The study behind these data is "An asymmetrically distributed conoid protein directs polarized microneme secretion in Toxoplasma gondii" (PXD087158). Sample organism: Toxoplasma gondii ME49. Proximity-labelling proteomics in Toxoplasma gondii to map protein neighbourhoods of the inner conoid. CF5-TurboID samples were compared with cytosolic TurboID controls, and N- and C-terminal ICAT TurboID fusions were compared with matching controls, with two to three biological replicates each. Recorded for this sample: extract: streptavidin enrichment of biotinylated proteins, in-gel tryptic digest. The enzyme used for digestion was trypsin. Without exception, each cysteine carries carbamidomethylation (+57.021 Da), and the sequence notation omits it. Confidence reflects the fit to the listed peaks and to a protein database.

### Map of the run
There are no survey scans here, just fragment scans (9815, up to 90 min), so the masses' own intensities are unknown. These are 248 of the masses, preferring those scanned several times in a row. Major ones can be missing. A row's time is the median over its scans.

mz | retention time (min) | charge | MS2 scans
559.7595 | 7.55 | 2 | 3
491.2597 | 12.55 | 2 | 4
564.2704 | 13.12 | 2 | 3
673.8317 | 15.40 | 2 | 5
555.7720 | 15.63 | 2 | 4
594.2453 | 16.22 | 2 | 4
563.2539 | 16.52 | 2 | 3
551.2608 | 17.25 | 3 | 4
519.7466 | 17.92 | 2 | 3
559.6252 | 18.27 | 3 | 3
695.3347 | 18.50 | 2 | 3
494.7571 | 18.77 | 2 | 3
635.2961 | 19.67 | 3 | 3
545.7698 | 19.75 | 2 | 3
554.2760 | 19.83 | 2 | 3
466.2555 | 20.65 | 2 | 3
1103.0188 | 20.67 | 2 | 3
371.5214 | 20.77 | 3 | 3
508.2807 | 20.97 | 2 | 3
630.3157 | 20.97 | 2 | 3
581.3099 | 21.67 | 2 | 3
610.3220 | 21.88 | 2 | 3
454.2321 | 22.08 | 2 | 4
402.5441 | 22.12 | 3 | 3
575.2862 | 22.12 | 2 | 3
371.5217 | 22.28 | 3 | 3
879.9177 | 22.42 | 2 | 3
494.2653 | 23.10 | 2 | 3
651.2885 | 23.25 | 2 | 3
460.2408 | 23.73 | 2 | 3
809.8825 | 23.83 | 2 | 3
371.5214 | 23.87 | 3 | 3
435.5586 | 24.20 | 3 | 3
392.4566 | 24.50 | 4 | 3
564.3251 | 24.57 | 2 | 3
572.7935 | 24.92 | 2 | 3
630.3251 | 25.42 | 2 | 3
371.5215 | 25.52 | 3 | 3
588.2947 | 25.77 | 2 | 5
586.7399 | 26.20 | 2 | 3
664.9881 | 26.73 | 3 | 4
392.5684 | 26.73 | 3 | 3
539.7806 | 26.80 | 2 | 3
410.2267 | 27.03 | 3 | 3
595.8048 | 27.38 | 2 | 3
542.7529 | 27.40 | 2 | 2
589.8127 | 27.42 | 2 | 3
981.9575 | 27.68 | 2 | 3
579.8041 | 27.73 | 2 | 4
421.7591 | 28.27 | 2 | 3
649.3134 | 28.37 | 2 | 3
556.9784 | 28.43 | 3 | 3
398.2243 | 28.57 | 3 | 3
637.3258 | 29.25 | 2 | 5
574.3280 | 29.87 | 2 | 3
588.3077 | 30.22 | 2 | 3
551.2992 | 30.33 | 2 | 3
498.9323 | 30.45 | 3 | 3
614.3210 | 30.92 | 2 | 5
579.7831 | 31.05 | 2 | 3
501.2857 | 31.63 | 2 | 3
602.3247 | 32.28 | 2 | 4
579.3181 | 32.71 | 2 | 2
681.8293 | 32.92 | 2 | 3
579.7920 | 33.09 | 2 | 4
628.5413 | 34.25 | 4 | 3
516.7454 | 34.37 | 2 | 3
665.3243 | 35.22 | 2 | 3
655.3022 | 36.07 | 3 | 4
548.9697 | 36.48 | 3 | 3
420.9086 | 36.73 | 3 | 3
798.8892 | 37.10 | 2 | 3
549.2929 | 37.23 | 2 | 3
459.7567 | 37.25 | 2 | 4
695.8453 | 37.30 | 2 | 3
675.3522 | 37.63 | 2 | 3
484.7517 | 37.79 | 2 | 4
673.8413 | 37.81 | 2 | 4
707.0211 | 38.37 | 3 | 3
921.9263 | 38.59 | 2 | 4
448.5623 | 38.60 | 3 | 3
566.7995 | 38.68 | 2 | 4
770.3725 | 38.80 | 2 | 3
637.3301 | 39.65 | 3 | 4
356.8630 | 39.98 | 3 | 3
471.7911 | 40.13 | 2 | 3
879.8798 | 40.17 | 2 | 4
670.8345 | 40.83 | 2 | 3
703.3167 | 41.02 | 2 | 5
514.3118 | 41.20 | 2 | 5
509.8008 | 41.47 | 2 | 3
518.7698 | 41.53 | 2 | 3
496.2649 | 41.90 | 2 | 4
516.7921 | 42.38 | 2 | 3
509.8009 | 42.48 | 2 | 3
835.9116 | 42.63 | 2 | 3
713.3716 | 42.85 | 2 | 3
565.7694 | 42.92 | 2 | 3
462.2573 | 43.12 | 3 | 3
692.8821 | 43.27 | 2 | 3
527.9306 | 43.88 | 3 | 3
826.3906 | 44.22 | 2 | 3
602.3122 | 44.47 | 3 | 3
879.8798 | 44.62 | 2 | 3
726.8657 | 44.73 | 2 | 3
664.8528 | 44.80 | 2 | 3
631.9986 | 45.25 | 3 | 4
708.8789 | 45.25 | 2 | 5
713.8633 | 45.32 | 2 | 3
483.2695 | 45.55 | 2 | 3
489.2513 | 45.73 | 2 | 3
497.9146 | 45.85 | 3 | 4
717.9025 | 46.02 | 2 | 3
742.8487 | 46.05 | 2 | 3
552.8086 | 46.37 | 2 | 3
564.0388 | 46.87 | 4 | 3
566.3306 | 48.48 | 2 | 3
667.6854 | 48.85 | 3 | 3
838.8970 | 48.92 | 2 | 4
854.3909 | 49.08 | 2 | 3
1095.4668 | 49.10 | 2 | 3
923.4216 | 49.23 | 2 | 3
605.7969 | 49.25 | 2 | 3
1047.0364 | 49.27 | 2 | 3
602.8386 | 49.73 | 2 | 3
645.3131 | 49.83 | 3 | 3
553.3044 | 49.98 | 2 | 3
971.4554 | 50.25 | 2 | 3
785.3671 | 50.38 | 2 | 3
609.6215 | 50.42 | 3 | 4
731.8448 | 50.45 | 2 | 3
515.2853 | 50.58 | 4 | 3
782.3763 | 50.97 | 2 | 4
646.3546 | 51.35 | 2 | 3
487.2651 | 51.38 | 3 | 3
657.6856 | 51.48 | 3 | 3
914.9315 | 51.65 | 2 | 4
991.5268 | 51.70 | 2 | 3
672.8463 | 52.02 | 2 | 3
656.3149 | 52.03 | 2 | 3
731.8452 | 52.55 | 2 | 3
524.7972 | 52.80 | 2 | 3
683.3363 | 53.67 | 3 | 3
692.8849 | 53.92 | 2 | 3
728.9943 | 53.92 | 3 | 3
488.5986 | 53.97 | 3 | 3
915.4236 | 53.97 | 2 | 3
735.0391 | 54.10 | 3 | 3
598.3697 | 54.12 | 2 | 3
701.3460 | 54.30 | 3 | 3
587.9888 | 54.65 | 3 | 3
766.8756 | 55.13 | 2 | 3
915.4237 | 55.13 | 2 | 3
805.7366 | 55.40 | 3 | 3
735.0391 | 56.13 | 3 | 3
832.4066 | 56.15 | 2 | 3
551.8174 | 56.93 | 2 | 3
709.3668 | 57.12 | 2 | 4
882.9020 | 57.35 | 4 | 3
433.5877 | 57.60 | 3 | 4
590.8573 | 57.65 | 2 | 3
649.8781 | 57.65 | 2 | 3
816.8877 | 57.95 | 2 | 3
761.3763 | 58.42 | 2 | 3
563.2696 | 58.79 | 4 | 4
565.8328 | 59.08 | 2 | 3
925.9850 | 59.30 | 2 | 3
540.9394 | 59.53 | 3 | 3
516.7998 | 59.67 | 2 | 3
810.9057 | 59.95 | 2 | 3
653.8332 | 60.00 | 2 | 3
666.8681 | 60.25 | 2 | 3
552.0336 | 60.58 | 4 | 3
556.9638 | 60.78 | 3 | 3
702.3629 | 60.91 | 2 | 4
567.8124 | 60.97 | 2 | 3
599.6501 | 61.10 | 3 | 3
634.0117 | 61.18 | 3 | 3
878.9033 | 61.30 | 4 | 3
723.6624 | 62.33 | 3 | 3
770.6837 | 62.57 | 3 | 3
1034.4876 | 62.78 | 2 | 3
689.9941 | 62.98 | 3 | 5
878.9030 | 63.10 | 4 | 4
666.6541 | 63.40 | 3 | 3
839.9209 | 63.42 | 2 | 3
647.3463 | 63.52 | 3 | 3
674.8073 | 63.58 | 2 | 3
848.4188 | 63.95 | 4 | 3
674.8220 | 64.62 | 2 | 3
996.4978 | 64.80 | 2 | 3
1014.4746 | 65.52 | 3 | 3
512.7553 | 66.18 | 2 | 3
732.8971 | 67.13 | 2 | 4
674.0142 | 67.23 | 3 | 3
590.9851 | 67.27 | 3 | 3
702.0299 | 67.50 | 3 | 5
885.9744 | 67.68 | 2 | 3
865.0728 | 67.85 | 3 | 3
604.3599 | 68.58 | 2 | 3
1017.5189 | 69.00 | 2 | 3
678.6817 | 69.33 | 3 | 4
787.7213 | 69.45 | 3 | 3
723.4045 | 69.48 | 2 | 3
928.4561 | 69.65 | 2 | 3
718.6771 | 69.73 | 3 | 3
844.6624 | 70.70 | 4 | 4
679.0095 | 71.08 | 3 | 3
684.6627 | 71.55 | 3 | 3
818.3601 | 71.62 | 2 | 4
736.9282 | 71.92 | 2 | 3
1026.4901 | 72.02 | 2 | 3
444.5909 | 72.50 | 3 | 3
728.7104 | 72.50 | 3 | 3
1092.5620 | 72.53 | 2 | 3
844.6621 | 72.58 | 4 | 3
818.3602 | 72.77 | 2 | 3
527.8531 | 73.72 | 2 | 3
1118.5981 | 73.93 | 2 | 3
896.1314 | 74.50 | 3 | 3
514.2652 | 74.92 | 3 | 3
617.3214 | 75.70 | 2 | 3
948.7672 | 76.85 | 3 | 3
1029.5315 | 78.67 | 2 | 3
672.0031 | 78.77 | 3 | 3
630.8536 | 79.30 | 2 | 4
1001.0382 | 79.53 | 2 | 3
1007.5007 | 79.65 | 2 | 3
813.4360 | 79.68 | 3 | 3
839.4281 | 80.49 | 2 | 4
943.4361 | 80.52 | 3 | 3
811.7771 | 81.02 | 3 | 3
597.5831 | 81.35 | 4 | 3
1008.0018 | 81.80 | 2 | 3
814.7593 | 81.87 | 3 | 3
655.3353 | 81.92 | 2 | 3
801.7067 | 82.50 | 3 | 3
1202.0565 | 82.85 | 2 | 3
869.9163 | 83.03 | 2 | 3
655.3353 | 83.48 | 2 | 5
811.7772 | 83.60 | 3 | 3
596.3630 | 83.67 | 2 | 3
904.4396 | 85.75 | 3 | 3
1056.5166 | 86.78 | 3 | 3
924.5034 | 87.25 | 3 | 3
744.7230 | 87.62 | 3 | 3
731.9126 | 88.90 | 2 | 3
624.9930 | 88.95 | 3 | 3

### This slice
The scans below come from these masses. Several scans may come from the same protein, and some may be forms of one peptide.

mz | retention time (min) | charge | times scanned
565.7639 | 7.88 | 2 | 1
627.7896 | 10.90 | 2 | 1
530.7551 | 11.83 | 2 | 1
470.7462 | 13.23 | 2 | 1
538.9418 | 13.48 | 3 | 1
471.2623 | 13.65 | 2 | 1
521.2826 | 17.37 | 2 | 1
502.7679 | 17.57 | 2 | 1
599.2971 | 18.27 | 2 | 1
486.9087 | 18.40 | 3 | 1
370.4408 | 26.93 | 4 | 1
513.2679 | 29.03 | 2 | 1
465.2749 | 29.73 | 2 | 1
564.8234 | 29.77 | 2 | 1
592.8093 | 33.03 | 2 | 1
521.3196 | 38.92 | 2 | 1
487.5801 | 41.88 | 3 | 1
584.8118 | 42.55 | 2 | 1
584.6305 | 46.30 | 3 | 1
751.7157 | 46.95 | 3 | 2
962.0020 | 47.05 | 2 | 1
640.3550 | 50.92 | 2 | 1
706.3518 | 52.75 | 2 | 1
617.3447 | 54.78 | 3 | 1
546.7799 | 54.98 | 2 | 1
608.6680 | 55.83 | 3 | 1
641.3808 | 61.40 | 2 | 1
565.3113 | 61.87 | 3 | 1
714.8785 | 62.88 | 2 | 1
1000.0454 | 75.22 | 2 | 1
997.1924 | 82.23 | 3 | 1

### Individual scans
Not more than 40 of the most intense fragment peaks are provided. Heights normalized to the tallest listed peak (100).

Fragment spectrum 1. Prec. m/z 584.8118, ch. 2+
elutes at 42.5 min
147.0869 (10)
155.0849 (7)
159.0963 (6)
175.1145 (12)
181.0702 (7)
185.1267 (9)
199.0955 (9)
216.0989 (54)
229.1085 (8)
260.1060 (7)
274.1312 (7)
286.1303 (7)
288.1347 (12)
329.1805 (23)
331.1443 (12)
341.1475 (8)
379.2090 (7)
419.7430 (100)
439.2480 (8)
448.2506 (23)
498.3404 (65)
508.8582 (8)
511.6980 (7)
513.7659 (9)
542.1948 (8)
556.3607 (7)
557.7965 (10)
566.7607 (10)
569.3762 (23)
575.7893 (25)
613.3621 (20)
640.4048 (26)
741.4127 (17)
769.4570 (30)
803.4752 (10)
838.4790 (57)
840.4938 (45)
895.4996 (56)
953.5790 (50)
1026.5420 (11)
Candidates, best first:
1) AAMGPGADPLLR (confidence 99%)
From: Eukaryotic translation initiation factor 2A (TGME49_204160, S8GDZ2)
Peak annotations:
internal-AMG: 260.1060
b4: 331.1443
internal-PGAD: 341.1475
y8++: 419.7430
y9-H2O++: 439.2480
y9++: 448.2506
y4: 498.3404
y5: 613.3621
y8: 838.4790
y9: 895.4996
y10: 1026.5420
Further peaks fit a co-eluting peptide: SQLAEAPLLAR, charge 2, m/z 584.84; its peaks: b2 216.0989, b3 329.1805, y5 569.3762, y7 769.4570, y8 840.4938, y9 953.5790

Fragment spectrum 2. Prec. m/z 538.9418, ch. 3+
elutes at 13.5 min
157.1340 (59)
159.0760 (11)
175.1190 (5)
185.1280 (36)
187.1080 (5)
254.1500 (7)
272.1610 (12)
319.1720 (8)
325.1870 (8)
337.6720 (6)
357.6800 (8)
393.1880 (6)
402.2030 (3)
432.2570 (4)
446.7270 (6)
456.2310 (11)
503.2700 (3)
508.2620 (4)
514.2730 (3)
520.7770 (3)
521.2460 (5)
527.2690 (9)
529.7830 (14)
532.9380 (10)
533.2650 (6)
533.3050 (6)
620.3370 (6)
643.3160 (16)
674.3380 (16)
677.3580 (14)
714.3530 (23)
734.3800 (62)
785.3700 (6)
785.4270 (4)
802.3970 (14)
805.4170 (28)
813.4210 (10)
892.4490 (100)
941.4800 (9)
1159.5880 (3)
Candidates, best first:
1) RGQTAEAVQFAHGSR (confidence 99%)
From: Eukaryotic translation initiation factor 2A (TGME49_204160, S8GDZ2)
Peak annotations:
y1: 175.1190
y3: 319.1720
y6++: 337.6720
b7++: 357.6800
y7-NH3++: 393.1880
y4: 456.2310
b5: 514.2730
y5: 527.2690
parent-H2O+++: 532.9380
parent-NH3+++: 533.2650
b6: 643.3160
y6: 674.3380
b7: 714.3530
y7-NH3: 785.3700
a8: 785.4270
y7: 802.3970
b8: 813.4210
b9: 941.4800
b11: 1159.5880

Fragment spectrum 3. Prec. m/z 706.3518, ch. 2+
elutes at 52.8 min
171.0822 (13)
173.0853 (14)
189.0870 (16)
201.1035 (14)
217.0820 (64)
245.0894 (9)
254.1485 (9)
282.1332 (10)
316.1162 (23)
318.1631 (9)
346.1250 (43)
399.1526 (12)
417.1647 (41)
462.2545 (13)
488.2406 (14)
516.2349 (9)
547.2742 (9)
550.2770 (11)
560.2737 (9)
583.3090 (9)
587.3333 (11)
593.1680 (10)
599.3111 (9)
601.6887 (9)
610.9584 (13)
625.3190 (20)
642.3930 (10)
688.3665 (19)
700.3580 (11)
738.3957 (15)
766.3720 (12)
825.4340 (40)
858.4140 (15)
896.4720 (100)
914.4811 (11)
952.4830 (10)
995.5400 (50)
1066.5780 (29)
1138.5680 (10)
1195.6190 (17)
Candidates, best first:
1) TDEAVASLYDLSK (confidence 99%)
From: Kelch motif protein (TGME49_319340, A0A125YGF7)
Peak annotations:
a2: 189.0870
b2: 217.0820
internal-DEA: 316.1162
b3: 346.1250
b4-H2O: 399.1526
b4: 417.1647
y4: 462.2545
b5: 516.2349
y5: 625.3190
y6: 738.3957
y7: 825.4340
y8: 896.4720
y9: 995.5400
y10: 1066.5780
y11: 1195.6190

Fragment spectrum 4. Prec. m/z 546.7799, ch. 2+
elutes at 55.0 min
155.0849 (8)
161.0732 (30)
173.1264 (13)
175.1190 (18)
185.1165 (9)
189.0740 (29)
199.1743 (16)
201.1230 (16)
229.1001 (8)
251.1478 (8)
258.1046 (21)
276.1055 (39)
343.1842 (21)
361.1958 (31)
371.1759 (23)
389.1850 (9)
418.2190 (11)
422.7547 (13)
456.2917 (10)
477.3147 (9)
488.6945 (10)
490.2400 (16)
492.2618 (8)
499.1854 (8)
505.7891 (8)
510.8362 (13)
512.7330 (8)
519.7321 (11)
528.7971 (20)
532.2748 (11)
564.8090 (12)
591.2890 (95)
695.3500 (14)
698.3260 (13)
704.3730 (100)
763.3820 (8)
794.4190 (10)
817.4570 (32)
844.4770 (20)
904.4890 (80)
Candidates, best first:
1) GMSLITEWR (confidence 99%)
From: Eukaryotic translation initiation factor 2A (TGME49_204160, S8GDZ2)
Peak annotations:
a2: 161.0732
y1: 175.1190
internal-SL: 201.1230
y2: 361.1958
b4-H2O: 371.1759
b4: 389.1850
y3: 490.2400
y4: 591.2890
y5: 704.3730
y6: 817.4570
y7: 904.4890

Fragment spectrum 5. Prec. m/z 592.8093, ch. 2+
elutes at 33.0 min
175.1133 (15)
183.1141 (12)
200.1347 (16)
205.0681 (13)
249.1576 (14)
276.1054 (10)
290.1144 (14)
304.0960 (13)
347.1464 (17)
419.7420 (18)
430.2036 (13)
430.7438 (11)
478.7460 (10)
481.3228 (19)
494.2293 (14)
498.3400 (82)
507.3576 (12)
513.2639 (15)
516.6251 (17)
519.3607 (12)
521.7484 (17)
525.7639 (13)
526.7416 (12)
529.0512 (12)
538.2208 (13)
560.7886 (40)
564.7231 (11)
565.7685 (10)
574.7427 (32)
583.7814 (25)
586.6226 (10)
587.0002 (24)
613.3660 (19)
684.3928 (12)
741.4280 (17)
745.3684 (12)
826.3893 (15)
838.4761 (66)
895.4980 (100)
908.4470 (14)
Against scan 1, the neutral mass is about 16.00 Da heavier. Recurring here: that scan's y4, y5, y8, y8++ and y9.
Candidates, best first:
1) AAM(+15.99)GPGADPLLR (confidence 99%)
From: Eukaryotic translation initiation factor 2A (TGME49_204160, S8GDZ2)
Peak annotations:
b3: 290.1144
y8++: 419.7420
y4: 498.3400
y5: 613.3660
y7: 741.4280
y8: 838.4761
y9: 895.4980

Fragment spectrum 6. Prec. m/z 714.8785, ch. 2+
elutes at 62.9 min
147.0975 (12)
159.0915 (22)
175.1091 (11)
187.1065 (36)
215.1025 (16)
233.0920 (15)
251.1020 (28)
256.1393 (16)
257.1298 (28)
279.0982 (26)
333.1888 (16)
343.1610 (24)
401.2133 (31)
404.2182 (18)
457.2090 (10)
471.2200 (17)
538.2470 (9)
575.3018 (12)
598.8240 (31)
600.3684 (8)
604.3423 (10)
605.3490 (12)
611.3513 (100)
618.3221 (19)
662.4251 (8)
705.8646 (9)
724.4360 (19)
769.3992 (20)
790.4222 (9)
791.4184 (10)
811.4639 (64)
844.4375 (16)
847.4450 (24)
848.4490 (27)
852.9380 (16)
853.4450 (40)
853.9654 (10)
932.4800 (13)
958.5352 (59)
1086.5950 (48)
Candidates, best first:
1) DVQQFSLPLPER (confidence 99%)
From: Eukaryotic translation initiation factor 2A (TGME49_204160, S8GDZ2)
Peak annotations:
a2: 187.1065
b2: 215.1025
b3: 343.1610
y3: 401.2133
b4: 471.2200
y10-H2O++: 598.8240
y5: 611.3513
y6: 724.4360
y7: 811.4639
y8: 958.5352
y9: 1086.5950

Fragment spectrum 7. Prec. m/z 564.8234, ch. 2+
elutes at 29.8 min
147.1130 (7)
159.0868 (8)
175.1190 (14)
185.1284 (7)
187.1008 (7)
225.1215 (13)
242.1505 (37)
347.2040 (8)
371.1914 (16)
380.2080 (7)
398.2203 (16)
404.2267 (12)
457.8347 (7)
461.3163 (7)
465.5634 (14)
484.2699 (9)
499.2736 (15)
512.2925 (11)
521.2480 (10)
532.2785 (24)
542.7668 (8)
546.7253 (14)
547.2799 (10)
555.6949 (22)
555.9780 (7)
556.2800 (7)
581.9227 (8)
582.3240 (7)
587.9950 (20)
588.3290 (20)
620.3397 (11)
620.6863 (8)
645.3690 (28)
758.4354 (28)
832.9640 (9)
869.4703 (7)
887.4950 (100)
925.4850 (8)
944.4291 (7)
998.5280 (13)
Candidates, best first:
1) LQELLQTQR (confidence 98%)
From: Eukaryotic translation initiation factor 2A (TGME49_204160, S8GDZ2)
Peak annotations:
y1: 175.1190
b2-NH3: 225.1215
b2: 242.1505
b3: 371.1914
y3: 404.2267
b4: 484.2699
y8-H2O++: 499.2736
y4: 532.2785
y5: 645.3690
y7-H2O: 869.4703
y7: 887.4950
y8-NH3: 998.5280

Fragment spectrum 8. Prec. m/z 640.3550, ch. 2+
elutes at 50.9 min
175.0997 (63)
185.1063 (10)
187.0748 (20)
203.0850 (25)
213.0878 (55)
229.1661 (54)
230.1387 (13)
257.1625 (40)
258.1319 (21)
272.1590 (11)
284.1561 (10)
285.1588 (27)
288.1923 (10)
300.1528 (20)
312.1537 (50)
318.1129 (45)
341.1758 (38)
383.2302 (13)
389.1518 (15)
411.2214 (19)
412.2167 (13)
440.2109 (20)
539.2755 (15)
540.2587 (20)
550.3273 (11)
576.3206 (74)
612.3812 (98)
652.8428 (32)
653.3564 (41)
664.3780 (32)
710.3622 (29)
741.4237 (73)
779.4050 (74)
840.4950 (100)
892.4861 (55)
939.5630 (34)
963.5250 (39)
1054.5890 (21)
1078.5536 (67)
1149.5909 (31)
Candidates, best first:
1) GAPDVVEPLLNR (confidence 99%)
From: RAP domain-containing protein (TGME49_237010, S8EW79)
Peak annotations:
internal-PDV: 312.1537
internal-PDVV: 411.2214
a5: 412.2167
b5: 440.2109
b6: 539.2755
y10++: 576.3206
y5: 612.3812
y6: 741.4237
y7: 840.4950
y8: 939.5630
y9: 1054.5890

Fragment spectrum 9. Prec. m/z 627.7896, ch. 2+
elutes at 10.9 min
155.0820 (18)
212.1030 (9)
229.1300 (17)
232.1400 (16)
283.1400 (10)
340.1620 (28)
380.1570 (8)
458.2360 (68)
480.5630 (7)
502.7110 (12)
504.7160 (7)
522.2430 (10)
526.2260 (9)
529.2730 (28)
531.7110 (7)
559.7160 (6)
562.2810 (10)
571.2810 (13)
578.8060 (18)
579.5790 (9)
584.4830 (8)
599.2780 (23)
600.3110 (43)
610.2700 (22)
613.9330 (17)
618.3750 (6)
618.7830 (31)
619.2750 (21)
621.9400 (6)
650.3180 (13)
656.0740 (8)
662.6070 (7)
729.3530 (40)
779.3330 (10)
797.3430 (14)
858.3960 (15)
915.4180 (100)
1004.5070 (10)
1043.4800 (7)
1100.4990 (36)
Candidates, best first:
1) GPGQGEEAAPEGR (confidence 99%)
From: Eukaryotic translation initiation factor 2A (TGME49_204160, S8GDZ2)
Peak annotations:
b2: 155.0820
b3: 212.1030
y2: 232.1400
internal-PGQ: 283.1400
b4: 340.1620
b5-NH3: 380.1570
y4: 458.2360
y10++: 522.2430
b6: 526.2260
y5: 529.2730
y12++: 599.2780
y6: 600.3110
parent-H2O++: 618.7830
parent-NH3++: 619.2750
y7: 729.3530
b9-H2O: 779.3330
b9: 797.3430
y8: 858.3960
y9: 915.4180
y10: 1043.4800
y11: 1100.4990

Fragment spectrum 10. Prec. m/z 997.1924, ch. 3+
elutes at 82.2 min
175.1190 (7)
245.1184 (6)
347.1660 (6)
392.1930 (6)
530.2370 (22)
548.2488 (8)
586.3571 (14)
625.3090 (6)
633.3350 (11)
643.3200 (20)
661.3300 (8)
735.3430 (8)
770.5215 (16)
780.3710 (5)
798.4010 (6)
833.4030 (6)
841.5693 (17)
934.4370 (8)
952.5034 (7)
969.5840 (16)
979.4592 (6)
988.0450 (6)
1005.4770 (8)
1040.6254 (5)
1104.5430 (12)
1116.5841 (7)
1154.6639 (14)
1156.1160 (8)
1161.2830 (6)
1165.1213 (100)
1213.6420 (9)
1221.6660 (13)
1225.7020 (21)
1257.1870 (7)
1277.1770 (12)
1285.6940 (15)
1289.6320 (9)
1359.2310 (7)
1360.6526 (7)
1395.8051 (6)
Candidates, best first:
1) GSGAFGAIPGASLHGDQAAVANAQAALGAVLAR (confidence 90%)
From: Eukaryotic translation initiation factor 2A (TGME49_204160, S8GDZ2)
Peak annotations:
y1: 175.1190
b7-H2O: 530.2370
b7: 548.2488
a8: 633.3350
b8-H2O: 643.3200
b8: 661.3300
b19++: 833.4030
y20++: 952.5034
y10: 969.5840
y11: 1040.6254
y12: 1154.6639
y25-H2O++: 1156.1160
y25++: 1165.1213
y26++: 1221.6660
y13: 1225.7020
y27++: 1257.1870
y28-NH3++: 1277.1770
y28++: 1285.6940
y29++: 1359.2310
y15: 1395.8051

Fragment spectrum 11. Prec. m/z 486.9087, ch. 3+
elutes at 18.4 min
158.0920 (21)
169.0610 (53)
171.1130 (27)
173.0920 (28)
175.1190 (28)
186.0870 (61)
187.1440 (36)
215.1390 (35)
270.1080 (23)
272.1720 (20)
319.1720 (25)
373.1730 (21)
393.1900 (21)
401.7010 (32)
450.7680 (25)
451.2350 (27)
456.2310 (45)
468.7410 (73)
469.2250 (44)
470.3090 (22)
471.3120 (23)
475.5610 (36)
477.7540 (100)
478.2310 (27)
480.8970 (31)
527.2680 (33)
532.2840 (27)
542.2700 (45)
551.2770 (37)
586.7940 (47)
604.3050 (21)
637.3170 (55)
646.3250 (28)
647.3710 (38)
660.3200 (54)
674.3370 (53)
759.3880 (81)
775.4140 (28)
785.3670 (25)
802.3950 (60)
Against scan 2, this peptide measures about 156.10 Da lighter. The peaks in common include that scan's y1, y3, y4, y5, y6 and y7.
Candidates, best first:
1) GQTAEAVQFAHGSR (confidence 99%)
From: Eukaryotic translation initiation factor 2A (TGME49_204160, S8GDZ2)
Peak annotations:
a2: 158.0920
b2-NH3: 169.0610
internal-AV: 171.1130
internal-TA: 173.0920
y1: 175.1190
b2: 186.0870
b3-NH3: 270.1080
y3: 319.1720
internal-TAEA: 373.1730
y7-NH3++: 393.1900
y7++: 401.7010
y8++: 451.2350
y4: 456.2310
y5: 527.2680
y10-H2O++: 542.2700
y10++: 551.2770
y11++: 586.7940
y12++: 637.3170
y6: 674.3370
y7: 802.3950

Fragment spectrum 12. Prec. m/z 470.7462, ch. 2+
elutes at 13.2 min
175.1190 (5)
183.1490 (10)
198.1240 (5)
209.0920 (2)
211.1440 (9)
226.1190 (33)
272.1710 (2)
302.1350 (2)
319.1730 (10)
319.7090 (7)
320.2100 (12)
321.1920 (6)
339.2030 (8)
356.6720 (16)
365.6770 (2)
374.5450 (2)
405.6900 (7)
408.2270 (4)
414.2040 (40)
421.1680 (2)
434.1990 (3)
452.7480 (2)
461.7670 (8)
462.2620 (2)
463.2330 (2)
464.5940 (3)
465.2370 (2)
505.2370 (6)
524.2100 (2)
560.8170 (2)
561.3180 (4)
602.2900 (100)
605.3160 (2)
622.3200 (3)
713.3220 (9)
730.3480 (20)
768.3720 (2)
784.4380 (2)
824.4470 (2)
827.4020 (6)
Candidates, best first:
1) LPQPADGSR (confidence 99%)
From: Eukaryotic translation initiation factor 3 subunit 7, putative (TGME49_317720, A0A125YUR1)
Peak annotations:
y1: 175.1190
a2: 183.1490
internal-PQ-CO: 198.1240
y4-NH3++: 209.0920
b2: 211.1440
internal-PQ: 226.1190
y3: 319.1730
b3-H2O: 321.1920
b3: 339.2030
y7-H2O++: 356.6720
y7++: 365.6770
y8-NH3++: 405.6900
y8++: 414.2040
y4: 434.1990
y5: 505.2370
y6: 602.2900
b6: 622.3200
y7-NH3: 713.3220
y7: 730.3480
y8: 827.4020

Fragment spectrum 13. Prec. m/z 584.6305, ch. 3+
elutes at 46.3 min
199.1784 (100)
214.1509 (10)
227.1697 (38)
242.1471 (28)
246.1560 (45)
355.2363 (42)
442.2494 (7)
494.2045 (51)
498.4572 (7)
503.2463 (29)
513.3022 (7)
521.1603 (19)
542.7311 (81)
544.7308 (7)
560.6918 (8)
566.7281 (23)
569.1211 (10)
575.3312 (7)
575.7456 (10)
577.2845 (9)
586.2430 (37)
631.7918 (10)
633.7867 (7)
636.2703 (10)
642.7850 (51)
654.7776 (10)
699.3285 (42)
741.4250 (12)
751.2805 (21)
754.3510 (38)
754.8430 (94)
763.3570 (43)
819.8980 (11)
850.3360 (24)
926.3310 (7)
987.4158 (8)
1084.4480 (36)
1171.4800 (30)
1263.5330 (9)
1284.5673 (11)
Candidates, best first:
1) LIQLISPHVDDCDAR (confidence 99%)
From: RAP domain-containing protein (TGME49_237010, S8EW79)
Peak annotations:
a2: 199.1784
y2: 246.1560
b3: 355.2363
y8++: 494.2045
y9++: 542.7311
y10++: 586.2430
y11-H2O++: 633.7867
y11++: 642.7850
y12++: 699.3285
y13-H2O++: 754.3510
y13-NH3++: 754.8430
y13++: 763.3570
y14++: 819.8980
y7: 850.3360
y9: 1084.4480
y10: 1171.4800
y11: 1284.5673

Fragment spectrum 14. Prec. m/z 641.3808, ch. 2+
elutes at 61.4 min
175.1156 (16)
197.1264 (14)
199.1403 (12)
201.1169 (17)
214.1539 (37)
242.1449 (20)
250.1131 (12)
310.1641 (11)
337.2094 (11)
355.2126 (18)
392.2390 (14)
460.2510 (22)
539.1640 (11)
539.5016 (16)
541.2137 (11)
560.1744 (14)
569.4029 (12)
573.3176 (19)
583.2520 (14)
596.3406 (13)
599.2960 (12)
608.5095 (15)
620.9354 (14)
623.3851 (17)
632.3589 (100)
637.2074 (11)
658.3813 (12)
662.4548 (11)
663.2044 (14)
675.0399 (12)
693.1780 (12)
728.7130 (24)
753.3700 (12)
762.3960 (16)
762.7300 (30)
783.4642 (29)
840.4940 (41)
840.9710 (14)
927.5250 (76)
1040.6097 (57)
Candidates, best first:
1) QLLSGPLLEVGR (confidence 99%)
From: RAP domain-containing protein (TGME49_237010, S8EW79)
Peak annotations:
a2: 214.1539
y7++: 392.2390
y4: 460.2510
b6: 596.3406
y7: 783.4642
y8: 840.4940
y9: 927.5250
y10: 1040.6097

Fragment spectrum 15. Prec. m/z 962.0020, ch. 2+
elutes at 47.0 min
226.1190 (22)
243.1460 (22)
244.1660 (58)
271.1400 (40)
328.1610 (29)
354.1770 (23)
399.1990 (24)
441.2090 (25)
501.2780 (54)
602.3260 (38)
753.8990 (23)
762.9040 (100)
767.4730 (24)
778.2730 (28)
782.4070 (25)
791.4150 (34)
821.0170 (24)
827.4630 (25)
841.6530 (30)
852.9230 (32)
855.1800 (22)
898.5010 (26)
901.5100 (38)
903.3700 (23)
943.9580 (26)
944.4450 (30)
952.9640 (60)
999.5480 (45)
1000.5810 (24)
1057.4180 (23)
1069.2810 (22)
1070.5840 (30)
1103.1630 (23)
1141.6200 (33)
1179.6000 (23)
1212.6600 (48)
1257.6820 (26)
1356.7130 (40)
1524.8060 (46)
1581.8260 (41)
Candidates, best first:
1) GAAAAGPAGSAAATAAEGALAAPK (confidence 90%)
From: Eukaryotic translation initiation factor 2A (TGME49_204160, S8GDZ2)
Peak annotations:
internal-AGP: 226.1190
a4: 243.1460
y2: 244.1660
b4: 271.1400
b6: 399.1990
y18-H2O++: 753.8990
y18++: 762.9040
y19-H2O++: 782.4070
y19++: 791.4150
y9: 827.4630
y10: 898.5010
y11: 999.5480
y12: 1070.5840
y13: 1141.6200
y14: 1212.6600
y16: 1356.7130
y18: 1524.8060
y19: 1581.8260

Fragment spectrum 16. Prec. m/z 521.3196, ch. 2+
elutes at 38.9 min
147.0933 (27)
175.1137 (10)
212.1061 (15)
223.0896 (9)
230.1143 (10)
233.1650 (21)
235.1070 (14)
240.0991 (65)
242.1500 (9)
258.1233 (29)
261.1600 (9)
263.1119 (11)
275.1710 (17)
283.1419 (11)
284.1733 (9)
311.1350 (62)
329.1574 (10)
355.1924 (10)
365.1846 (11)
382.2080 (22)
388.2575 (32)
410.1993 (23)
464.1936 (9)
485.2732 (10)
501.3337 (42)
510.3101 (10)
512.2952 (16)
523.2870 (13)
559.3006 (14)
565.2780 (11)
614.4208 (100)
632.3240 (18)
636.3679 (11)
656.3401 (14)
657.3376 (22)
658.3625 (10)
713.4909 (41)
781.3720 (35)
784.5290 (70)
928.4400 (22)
Candidates, best first:
1) EQAVLLLQK (confidence 99%)
From: Eukaryotic translation initiation factor 2A (TGME49_204160, S8GDZ2)
Peak annotations:
a2: 230.1143
b2-H2O: 240.0991
internal-LQ: 242.1500
y2: 275.1710
b3-H2O: 311.1350
y3: 388.2575
b4-H2O: 410.1993
y4: 501.3337
b5-H2O: 523.2870
y5: 614.4208
b6-H2O: 636.3679
y6: 713.4909
y7: 784.5290

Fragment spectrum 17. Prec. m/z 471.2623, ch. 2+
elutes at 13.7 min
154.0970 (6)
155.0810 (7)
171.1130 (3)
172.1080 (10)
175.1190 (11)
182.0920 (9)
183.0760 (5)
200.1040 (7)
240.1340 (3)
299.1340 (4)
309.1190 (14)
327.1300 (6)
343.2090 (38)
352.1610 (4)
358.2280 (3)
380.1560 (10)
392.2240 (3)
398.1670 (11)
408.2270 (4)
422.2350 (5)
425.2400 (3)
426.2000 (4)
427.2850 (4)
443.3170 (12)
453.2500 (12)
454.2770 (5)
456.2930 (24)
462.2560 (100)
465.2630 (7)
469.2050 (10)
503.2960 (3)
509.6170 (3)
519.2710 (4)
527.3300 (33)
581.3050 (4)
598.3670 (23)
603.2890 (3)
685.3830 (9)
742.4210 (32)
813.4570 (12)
Candidates, best first:
1) QAGSAALPAR (confidence 99%)
From: Eukaryotic translation initiation factor 2A (TGME49_204160, S8GDZ2)
Peak annotations:
a2: 172.1080
y1: 175.1190
b2-H2O: 182.0920
b2-NH3: 183.0760
b2: 200.1040
b4-NH3: 327.1300
y3: 343.2090
b5-NH3: 398.1670
y4: 456.2930
parent-H2O++: 462.2560
b6-NH3: 469.2050
y5: 527.3300
b7-H2O: 581.3050
y6: 598.3670
y8: 742.4210
y9: 813.4570

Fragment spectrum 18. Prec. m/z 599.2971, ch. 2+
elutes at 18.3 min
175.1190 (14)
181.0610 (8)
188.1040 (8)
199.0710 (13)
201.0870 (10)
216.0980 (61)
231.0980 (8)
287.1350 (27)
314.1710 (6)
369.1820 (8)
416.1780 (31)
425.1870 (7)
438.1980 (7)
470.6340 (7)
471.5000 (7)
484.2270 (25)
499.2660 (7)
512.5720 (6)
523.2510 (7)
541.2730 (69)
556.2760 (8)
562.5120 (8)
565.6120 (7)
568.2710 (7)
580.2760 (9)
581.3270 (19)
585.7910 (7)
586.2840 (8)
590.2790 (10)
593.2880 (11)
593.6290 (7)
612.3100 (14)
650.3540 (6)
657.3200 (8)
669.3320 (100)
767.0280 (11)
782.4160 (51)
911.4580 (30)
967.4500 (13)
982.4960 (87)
Candidates, best first:
1) SQAEIGAPGPDR (confidence 99%)
From: Eukaryotic translation initiation factor 2A (TGME49_204160, S8GDZ2)
Peak annotations:
y1: 175.1190
a2: 188.1040
b2-NH3: 199.0710
internal-AE: 201.0870
b2: 216.0980
b3: 287.1350
internal-AEI: 314.1710
b4: 416.1780
y5: 541.2730
b6-H2O: 568.2710
b6: 586.2840
y6: 612.3100
b7: 657.3200
y7: 669.3320
y8: 782.4160
y9: 911.4580
y10: 982.4960

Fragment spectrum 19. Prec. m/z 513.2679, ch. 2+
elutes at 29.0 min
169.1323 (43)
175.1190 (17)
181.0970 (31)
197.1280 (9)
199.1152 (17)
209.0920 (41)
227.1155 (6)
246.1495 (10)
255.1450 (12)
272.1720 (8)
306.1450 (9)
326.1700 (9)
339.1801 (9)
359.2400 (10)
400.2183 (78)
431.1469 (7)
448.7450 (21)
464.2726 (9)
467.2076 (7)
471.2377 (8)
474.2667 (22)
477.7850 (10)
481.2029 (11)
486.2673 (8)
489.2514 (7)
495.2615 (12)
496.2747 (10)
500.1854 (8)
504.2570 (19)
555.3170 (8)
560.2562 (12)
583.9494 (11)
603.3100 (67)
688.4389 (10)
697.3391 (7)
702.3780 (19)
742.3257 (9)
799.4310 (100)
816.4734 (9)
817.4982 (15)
Candidates, best first:
1) EPPVEDLAR (confidence 99%)
From: Eukaryotic translation initiation factor 2A (TGME49_204160, S8GDZ2)
Peak annotations:
internal-PV-CO: 169.1323
y1: 175.1190
internal-PV: 197.1280
b2-H2O: 209.0920
b3-H2O: 306.1450
internal-PVE: 326.1700
y3: 359.2400
y7++: 400.2183
y8++: 448.7450
y4: 474.2667
parent-H2O++: 504.2570
y5: 603.3100
y6: 702.3780
y7: 799.4310

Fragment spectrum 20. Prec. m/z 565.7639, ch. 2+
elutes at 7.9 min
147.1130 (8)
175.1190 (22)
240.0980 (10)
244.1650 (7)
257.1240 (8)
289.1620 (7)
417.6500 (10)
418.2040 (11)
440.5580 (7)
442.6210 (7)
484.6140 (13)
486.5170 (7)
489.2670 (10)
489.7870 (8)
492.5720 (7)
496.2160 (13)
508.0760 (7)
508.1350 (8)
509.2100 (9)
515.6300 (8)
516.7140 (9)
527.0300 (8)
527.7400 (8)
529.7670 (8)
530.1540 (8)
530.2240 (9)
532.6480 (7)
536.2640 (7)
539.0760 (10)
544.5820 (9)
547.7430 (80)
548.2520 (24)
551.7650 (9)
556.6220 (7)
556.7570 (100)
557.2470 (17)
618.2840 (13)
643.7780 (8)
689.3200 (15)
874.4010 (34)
Candidates, best first:
1) QQGQAAEEGGR (confidence 99%)
From: Eukaryotic translation initiation factor 2A (TGME49_204160, S8GDZ2)
Peak annotations:
y1: 175.1190
b2-NH3: 240.0980
b2: 257.1240
y3: 289.1620
y4: 418.2040
b5-NH3: 496.2160
y5-NH3: 530.2240
parent-H2O++: 556.7570
parent-NH3++: 557.2470
y6: 618.2840
y7: 689.3200
y9: 874.4010

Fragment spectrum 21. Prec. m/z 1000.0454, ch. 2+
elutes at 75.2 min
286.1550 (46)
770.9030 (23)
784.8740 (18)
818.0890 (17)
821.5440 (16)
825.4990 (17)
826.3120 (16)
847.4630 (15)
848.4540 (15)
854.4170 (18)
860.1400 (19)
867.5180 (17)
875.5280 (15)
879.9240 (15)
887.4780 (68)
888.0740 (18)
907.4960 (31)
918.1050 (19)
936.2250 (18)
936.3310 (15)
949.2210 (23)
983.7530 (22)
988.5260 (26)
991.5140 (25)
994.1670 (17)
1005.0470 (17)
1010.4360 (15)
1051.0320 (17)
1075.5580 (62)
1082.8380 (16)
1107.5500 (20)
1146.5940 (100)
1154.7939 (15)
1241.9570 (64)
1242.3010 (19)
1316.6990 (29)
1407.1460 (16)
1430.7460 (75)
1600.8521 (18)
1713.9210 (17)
Candidates, best first:
1) VWIGLNGLASTPACSAIIR (confidence 90%)
From: phosphoglucomutase (alpha-D-glucose-1,6-bisphosphate-dependent) (GPM1, S8GGT0)
Peak annotations:
b2: 286.1550
y8: 887.4780
y9: 988.5260
y10: 1075.5580
y11: 1146.5940
y13: 1316.6990
y14: 1430.7460
y16: 1600.8521
y17: 1713.9210

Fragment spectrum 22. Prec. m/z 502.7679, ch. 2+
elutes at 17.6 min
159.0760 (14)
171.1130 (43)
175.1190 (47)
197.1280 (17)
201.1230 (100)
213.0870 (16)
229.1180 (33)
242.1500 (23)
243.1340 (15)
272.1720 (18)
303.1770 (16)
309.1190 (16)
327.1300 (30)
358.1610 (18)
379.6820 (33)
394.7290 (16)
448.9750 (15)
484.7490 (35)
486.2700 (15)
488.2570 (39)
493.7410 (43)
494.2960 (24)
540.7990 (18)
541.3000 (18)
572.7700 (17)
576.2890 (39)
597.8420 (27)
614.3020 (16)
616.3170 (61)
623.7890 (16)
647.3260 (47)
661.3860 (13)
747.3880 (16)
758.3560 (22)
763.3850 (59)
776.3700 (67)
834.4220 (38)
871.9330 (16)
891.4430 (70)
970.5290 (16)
Candidates, best first:
1) LGAFQNAQR (confidence 99%)
From: Eukaryotic translation initiation factor 2A (TGME49_204160, S8GDZ2)
Peak annotations:
b2: 171.1130
y1: 175.1190
b3: 242.1500
y2: 303.1770
y4: 488.2570
y5: 616.3170
y6: 763.3850
y7: 834.4220
y8: 891.4430

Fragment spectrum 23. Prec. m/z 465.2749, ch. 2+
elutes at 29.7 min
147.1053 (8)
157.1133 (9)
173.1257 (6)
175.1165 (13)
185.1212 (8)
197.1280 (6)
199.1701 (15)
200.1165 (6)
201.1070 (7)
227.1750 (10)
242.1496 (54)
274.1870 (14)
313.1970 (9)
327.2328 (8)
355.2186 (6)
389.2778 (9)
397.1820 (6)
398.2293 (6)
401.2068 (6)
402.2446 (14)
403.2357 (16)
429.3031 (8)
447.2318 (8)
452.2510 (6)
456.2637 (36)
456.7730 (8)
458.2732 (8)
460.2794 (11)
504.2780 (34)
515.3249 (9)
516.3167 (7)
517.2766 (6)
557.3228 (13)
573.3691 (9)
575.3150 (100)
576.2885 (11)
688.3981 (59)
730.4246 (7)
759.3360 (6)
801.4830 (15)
Candidates, best first:
1) GALLATEVR (confidence 99%)
From: Eukaryotic translation initiation factor 3 subunit 7, putative (TGME49_317720, A0A125YUR1)
Peak annotations:
y1: 175.1165
internal-LL: 227.1750
b3: 242.1496
y2: 274.1870
y4: 504.2780
y5: 575.3150
y6: 688.3981
y7: 801.4830

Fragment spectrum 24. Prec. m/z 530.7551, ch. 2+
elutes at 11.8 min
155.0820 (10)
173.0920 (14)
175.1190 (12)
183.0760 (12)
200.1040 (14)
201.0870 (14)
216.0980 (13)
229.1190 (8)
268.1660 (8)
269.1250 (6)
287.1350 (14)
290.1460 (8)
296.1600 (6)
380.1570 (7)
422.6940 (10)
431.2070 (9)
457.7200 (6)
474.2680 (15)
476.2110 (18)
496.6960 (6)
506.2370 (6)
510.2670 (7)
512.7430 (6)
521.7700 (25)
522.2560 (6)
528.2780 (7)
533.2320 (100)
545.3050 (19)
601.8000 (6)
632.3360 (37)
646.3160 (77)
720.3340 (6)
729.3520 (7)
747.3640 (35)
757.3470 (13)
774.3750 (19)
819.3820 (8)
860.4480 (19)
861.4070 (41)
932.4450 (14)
Candidates, best first:
1) GAASQLGGEDR (confidence 99%)
From: Eukaryotic translation initiation factor 2A (TGME49_204160, S8GDZ2)
Peak annotations:
y1: 175.1190
b3: 200.1040
internal-SQ: 216.0980
b4-H2O: 269.1250
b4: 287.1350
y2: 290.1460
y8-NH3++: 422.6940
y8++: 431.2070
y9-H2O++: 457.7200
y4: 476.2110
b6-H2O: 510.2670
b6: 528.2780
y5: 533.2320
y6: 646.3160
y7-NH3: 757.3470
y7: 774.3750
y8: 861.4070
y9: 932.4450

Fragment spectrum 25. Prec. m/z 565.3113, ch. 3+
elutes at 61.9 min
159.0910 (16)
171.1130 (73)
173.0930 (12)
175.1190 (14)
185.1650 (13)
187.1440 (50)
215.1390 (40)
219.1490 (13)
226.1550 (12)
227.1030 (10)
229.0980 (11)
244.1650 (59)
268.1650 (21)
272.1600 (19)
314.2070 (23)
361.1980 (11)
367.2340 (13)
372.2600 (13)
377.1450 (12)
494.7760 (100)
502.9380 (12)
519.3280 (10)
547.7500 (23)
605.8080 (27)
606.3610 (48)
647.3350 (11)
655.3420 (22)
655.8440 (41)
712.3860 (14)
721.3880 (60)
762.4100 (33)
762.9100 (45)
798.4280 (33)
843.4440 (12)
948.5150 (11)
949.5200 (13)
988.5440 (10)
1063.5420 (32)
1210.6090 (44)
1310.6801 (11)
Candidates, best first:
1) VATLVFDNLDSFKPK (confidence 99%)
From: RAP domain-containing protein (TGME49_237010, S8EW79)
Peak annotations:
b2: 171.1130
internal-AT: 173.0930
internal-TL-CO: 187.1440
internal-TL: 215.1390
y2-H2O: 226.1550
y2: 244.1650
b3: 272.1600
internal-TLV: 314.2070
y6++: 361.1980
b4-H2O: 367.2340
y3: 372.2600
internal-FDN: 377.1450
y4: 519.3280
y10++: 605.8080
y5: 606.3610
y11++: 655.3420
y6: 721.3880
y13++: 762.4100
y13++ 13C: 762.9100
y8: 948.5150
y8 13C: 949.5200
y9: 1063.5420
y10: 1210.6090

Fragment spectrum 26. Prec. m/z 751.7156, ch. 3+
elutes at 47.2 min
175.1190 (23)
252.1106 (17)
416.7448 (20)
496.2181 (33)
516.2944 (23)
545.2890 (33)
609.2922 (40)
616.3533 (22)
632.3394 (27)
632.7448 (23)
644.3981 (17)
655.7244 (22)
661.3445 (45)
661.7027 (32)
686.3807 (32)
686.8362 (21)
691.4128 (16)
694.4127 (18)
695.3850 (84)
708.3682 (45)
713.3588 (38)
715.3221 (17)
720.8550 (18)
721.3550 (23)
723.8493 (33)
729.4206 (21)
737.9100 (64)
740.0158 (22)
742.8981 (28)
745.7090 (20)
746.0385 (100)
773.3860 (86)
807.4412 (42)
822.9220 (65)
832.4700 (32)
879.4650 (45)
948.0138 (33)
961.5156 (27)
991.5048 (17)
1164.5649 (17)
Candidates, best first: unknown

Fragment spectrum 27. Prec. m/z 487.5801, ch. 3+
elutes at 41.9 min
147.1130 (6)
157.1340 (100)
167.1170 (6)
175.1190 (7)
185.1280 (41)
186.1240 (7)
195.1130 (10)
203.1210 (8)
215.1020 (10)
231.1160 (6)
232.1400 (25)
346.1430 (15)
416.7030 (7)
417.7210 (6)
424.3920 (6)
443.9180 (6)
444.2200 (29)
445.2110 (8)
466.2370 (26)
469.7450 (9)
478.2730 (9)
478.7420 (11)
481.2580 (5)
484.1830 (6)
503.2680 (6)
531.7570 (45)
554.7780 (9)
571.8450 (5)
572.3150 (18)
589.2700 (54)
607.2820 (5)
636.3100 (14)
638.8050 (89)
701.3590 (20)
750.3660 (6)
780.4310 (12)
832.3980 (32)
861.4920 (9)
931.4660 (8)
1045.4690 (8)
Candidates, best first:
1) AIVDMVMEKPDGR (confidence 99%)
From: Eukaryotic translation initiation factor 3 subunit 7, putative (TGME49_317720, A0A125YUR1)
Peak annotations:
a2: 157.1340
b2-H2O: 167.1170
y1: 175.1190
b2: 185.1280
internal-MV-CO: 203.1210
internal-VD: 215.1020
internal-MV: 231.1160
y2: 232.1400
internal-VDM: 346.1430
y7++: 416.7030
y4: 444.2200
internal-VDMV: 445.2110
y8++: 466.2370
y9++: 531.7570
y5: 572.3150
y10++: 589.2700
y11++: 638.8050
y6: 701.3590
y7: 832.3980
y8: 931.4660

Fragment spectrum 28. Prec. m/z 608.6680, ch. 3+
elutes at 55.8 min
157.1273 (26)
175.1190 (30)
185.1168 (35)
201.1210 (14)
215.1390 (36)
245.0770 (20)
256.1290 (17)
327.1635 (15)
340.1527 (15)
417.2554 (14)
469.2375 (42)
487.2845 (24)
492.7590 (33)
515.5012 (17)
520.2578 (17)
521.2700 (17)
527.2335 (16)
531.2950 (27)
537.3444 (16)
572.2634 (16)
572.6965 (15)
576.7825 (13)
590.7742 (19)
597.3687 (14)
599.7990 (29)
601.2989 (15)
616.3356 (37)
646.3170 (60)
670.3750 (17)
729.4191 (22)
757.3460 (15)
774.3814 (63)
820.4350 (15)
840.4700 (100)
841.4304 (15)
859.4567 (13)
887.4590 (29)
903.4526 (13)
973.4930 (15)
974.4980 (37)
Candidates, best first:
1) ALEKLDIGPLQDNLER (confidence 99%)
From: Kelch motif protein (TGME49_319340, A0A125YGF7)
Peak annotations:
y1: 175.1190
y8++: 492.7590
y9++: 521.2700
y4: 531.2950
b5-H2O: 537.3444
y5: 646.3170
b6: 670.3750
y6-NH3: 757.3460
y6: 774.3814
y14++: 820.4350
y7: 887.4590

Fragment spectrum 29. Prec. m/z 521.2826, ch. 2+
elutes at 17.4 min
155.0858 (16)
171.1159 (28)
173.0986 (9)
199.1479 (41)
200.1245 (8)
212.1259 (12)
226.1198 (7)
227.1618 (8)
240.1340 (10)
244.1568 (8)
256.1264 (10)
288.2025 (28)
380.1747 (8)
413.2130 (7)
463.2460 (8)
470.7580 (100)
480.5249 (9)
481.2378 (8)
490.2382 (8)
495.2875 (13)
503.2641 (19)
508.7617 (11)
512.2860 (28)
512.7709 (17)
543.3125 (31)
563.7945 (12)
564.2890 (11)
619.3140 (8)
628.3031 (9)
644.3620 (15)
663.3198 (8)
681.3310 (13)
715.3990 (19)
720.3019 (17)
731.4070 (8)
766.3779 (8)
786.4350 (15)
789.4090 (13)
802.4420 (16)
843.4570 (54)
Candidates, best first:
1) TPGAATPGLEK (confidence 99%)
From: Eukaryotic translation initiation factor 2A (TGME49_204160, S8GDZ2)
Peak annotations:
internal-PGA: 226.1198
b3: 256.1264
y10++: 470.7580
b6-H2O: 481.2378
parent-NH3++: 512.7709
y5: 543.3125
y6: 644.3620
y7: 715.3990
y8: 786.4350
y9: 843.4570

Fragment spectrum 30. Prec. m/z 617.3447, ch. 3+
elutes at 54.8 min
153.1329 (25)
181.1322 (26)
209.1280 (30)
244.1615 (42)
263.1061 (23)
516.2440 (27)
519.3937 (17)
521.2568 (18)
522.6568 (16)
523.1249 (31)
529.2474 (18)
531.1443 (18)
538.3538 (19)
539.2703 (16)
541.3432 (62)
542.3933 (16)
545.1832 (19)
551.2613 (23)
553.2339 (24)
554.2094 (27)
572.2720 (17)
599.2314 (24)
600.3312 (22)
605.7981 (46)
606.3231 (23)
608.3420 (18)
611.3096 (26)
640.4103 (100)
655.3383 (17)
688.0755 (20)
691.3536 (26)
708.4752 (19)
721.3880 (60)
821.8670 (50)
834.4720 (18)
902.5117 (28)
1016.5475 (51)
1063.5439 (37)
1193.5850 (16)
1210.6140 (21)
Compared with scan 25, this peptide measures about 156.10 Da heavier. The peaks in common include scan 25's y2, y6, y9, y10, y10++ and y11++.
Candidates, best first:
1) RVATLVFDNLDSFKPK (confidence 90%)
From: RAP domain-containing protein (TGME49_237010, S8EW79)
Peak annotations:
y2: 244.1615
b5: 541.3432
y10++: 605.7981
b6: 640.4103
y11++: 655.3383
y6: 721.3880
y7: 834.4720
b8: 902.5117
b9: 1016.5475
y9: 1063.5439
y10-NH3: 1193.5850
y10: 1210.6140

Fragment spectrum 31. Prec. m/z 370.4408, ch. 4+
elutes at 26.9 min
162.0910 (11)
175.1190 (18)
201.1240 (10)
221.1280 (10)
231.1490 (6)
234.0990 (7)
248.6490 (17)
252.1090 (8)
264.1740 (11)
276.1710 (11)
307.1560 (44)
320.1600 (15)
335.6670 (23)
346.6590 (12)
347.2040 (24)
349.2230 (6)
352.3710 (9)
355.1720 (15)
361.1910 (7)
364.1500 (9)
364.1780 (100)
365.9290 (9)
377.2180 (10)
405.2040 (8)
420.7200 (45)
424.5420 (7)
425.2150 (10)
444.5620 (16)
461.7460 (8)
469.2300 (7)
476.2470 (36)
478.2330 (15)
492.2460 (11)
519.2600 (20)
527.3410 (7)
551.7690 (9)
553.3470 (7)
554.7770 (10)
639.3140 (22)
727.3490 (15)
Candidates, best first:
1) FKTFDLGGHETAR (confidence 99%)
From: Small GTP-binding protein sar1, putative (TGME49_215060, A0A125YHR0)
Peak annotations:
y1: 175.1190
internal-GGH: 252.1090
b2: 276.1710
y5++: 307.1560
b5++: 320.1600
y6++: 335.6670
y3: 347.2040
a3: 349.2230
y7-H2O++: 355.1720
internal-TFD: 364.1500
y7++: 364.1780
b3: 377.2180
y8++: 420.7200
b8-NH3++: 425.2150
y12+++: 444.5620
y9-H2O++: 469.2300
y4: 476.2470
y9++: 478.2330
internal-KTFD: 492.2460
y10++: 551.7690
b5: 639.3140
y7: 727.3490

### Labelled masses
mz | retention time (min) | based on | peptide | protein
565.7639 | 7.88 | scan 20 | QQGQAAEEGGR | Eukaryotic translation initiation factor 2A (S8GDZ2)
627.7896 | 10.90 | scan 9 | GPGQGEEAAPEGR | Eukaryotic translation initiation factor 2A (S8GDZ2)
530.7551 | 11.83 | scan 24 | GAASQLGGEDR | Eukaryotic translation initiation factor 2A (S8GDZ2)
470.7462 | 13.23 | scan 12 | LPQPADGSR | Eukaryotic translation initiation factor 3 subunit 7, putative (A0A125YUR1)
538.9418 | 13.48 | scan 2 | RGQTAEAVQFAHGSR | Eukaryotic translation initiation factor 2A (S8GDZ2)
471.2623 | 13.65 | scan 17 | QAGSAALPAR | Eukaryotic translation initiation factor 2A (S8GDZ2)
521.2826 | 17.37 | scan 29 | TPGAATPGLEK | Eukaryotic translation initiation factor 2A (S8GDZ2)
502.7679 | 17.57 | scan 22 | LGAFQNAQR | Eukaryotic translation initiation factor 2A (S8GDZ2)
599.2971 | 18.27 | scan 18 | SQAEIGAPGPDR | Eukaryotic translation initiation factor 2A (S8GDZ2)
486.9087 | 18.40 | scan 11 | GQTAEAVQFAHGSR | Eukaryotic translation initiation factor 2A (S8GDZ2)
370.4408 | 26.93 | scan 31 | FKTFDLGGHETAR | Small GTP-binding protein sar1, putative (A0A125YHR0)
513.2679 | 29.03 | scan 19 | EPPVEDLAR | Eukaryotic translation initiation factor 2A (S8GDZ2)
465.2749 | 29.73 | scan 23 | GALLATEVR | Eukaryotic translation initiation factor 3 subunit 7, putative (A0A125YUR1)
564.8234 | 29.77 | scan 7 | LQELLQTQR | Eukaryotic translation initiation factor 2A (S8GDZ2)
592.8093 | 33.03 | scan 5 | AAM(+15.99)GPGADPLLR | Eukaryotic translation initiation factor 2A (S8GDZ2)
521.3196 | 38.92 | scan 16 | EQAVLLLQK | Eukaryotic translation initiation factor 2A (S8GDZ2)
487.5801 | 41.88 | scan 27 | AIVDMVMEKPDGR | Eukaryotic translation initiation factor 3 subunit 7, putative (A0A125YUR1)
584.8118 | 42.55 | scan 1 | AAMGPGADPLLR | Eukaryotic translation initiation factor 2A (S8GDZ2)
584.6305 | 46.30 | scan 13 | LIQLISPHVDDCDAR | RAP domain-containing protein (S8EW79)
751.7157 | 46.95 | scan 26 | unknown | -
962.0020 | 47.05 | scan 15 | GAAAAGPAGSAAATAAEGALAAPK | Eukaryotic translation initiation factor 2A (S8GDZ2)
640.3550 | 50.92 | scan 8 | GAPDVVEPLLNR | RAP domain-containing protein (S8EW79)
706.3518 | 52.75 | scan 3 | TDEAVASLYDLSK | Kelch motif protein (A0A125YGF7)
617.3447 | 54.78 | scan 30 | RVATLVFDNLDSFKPK | RAP domain-containing protein (S8EW79)
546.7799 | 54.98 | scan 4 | GMSLITEWR | Eukaryotic translation initiation factor 2A (S8GDZ2)
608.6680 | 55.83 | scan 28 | ALEKLDIGPLQDNLER | Kelch motif protein (A0A125YGF7)
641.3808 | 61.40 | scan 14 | QLLSGPLLEVGR | RAP domain-containing protein (S8EW79)
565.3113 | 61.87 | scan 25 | VATLVFDNLDSFKPK | RAP domain-containing protein (S8EW79)
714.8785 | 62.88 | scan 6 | DVQQFSLPLPER | Eukaryotic translation initiation factor 2A (S8GDZ2)
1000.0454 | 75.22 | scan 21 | VWIGLNGLASTPACSAIIR | GPM1
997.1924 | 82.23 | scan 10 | GSGAFGAIPGASLHGDQAAVANAQAALGAVLAR | Eukaryotic translation initiation factor 2A (S8GDZ2)

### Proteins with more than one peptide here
- Scans 1, 2, 4, 5, 6, 7, 9, 10, 11, 15, 16, 17, 18, 19, 20, 22, 24 and 29: 17 peptides of Eukaryotic translation initiation factor 2A (TGME49_204160, S8GDZ2). These scans cover residues 4-15, 161-172, 358-366, 497-505, 633-641, 760-783, 1130-1162, 1234-1244, 1248-1260, 1301-1315, 1369-1379, 1464-1473, 1505-1513, 1584-1594, 1617-1625 and 1641-1652 of its 1821 residues.
- Scans 3 and 28: 2 peptides of Kelch motif protein (TGME49_319340, A0A125YGF7). These scans cover residues 111-126 and 322-334 of its 481 residues.
- Scans 8, 13, 14, 25 and 30: 5 peptides of RAP domain-containing protein (TGME49_237010, S8EW79). These scans cover residues 208-222, 236-247, 359-374 and 626-637 of its 645 residues.
- Scans 12, 23 and 27: 3 peptides of Eukaryotic translation initiation factor 3 subunit 7, putative (TGME49_317720, A0A125YUR1). These scans cover residues 411-419, 475-483 and 550-562 of its 609 residues.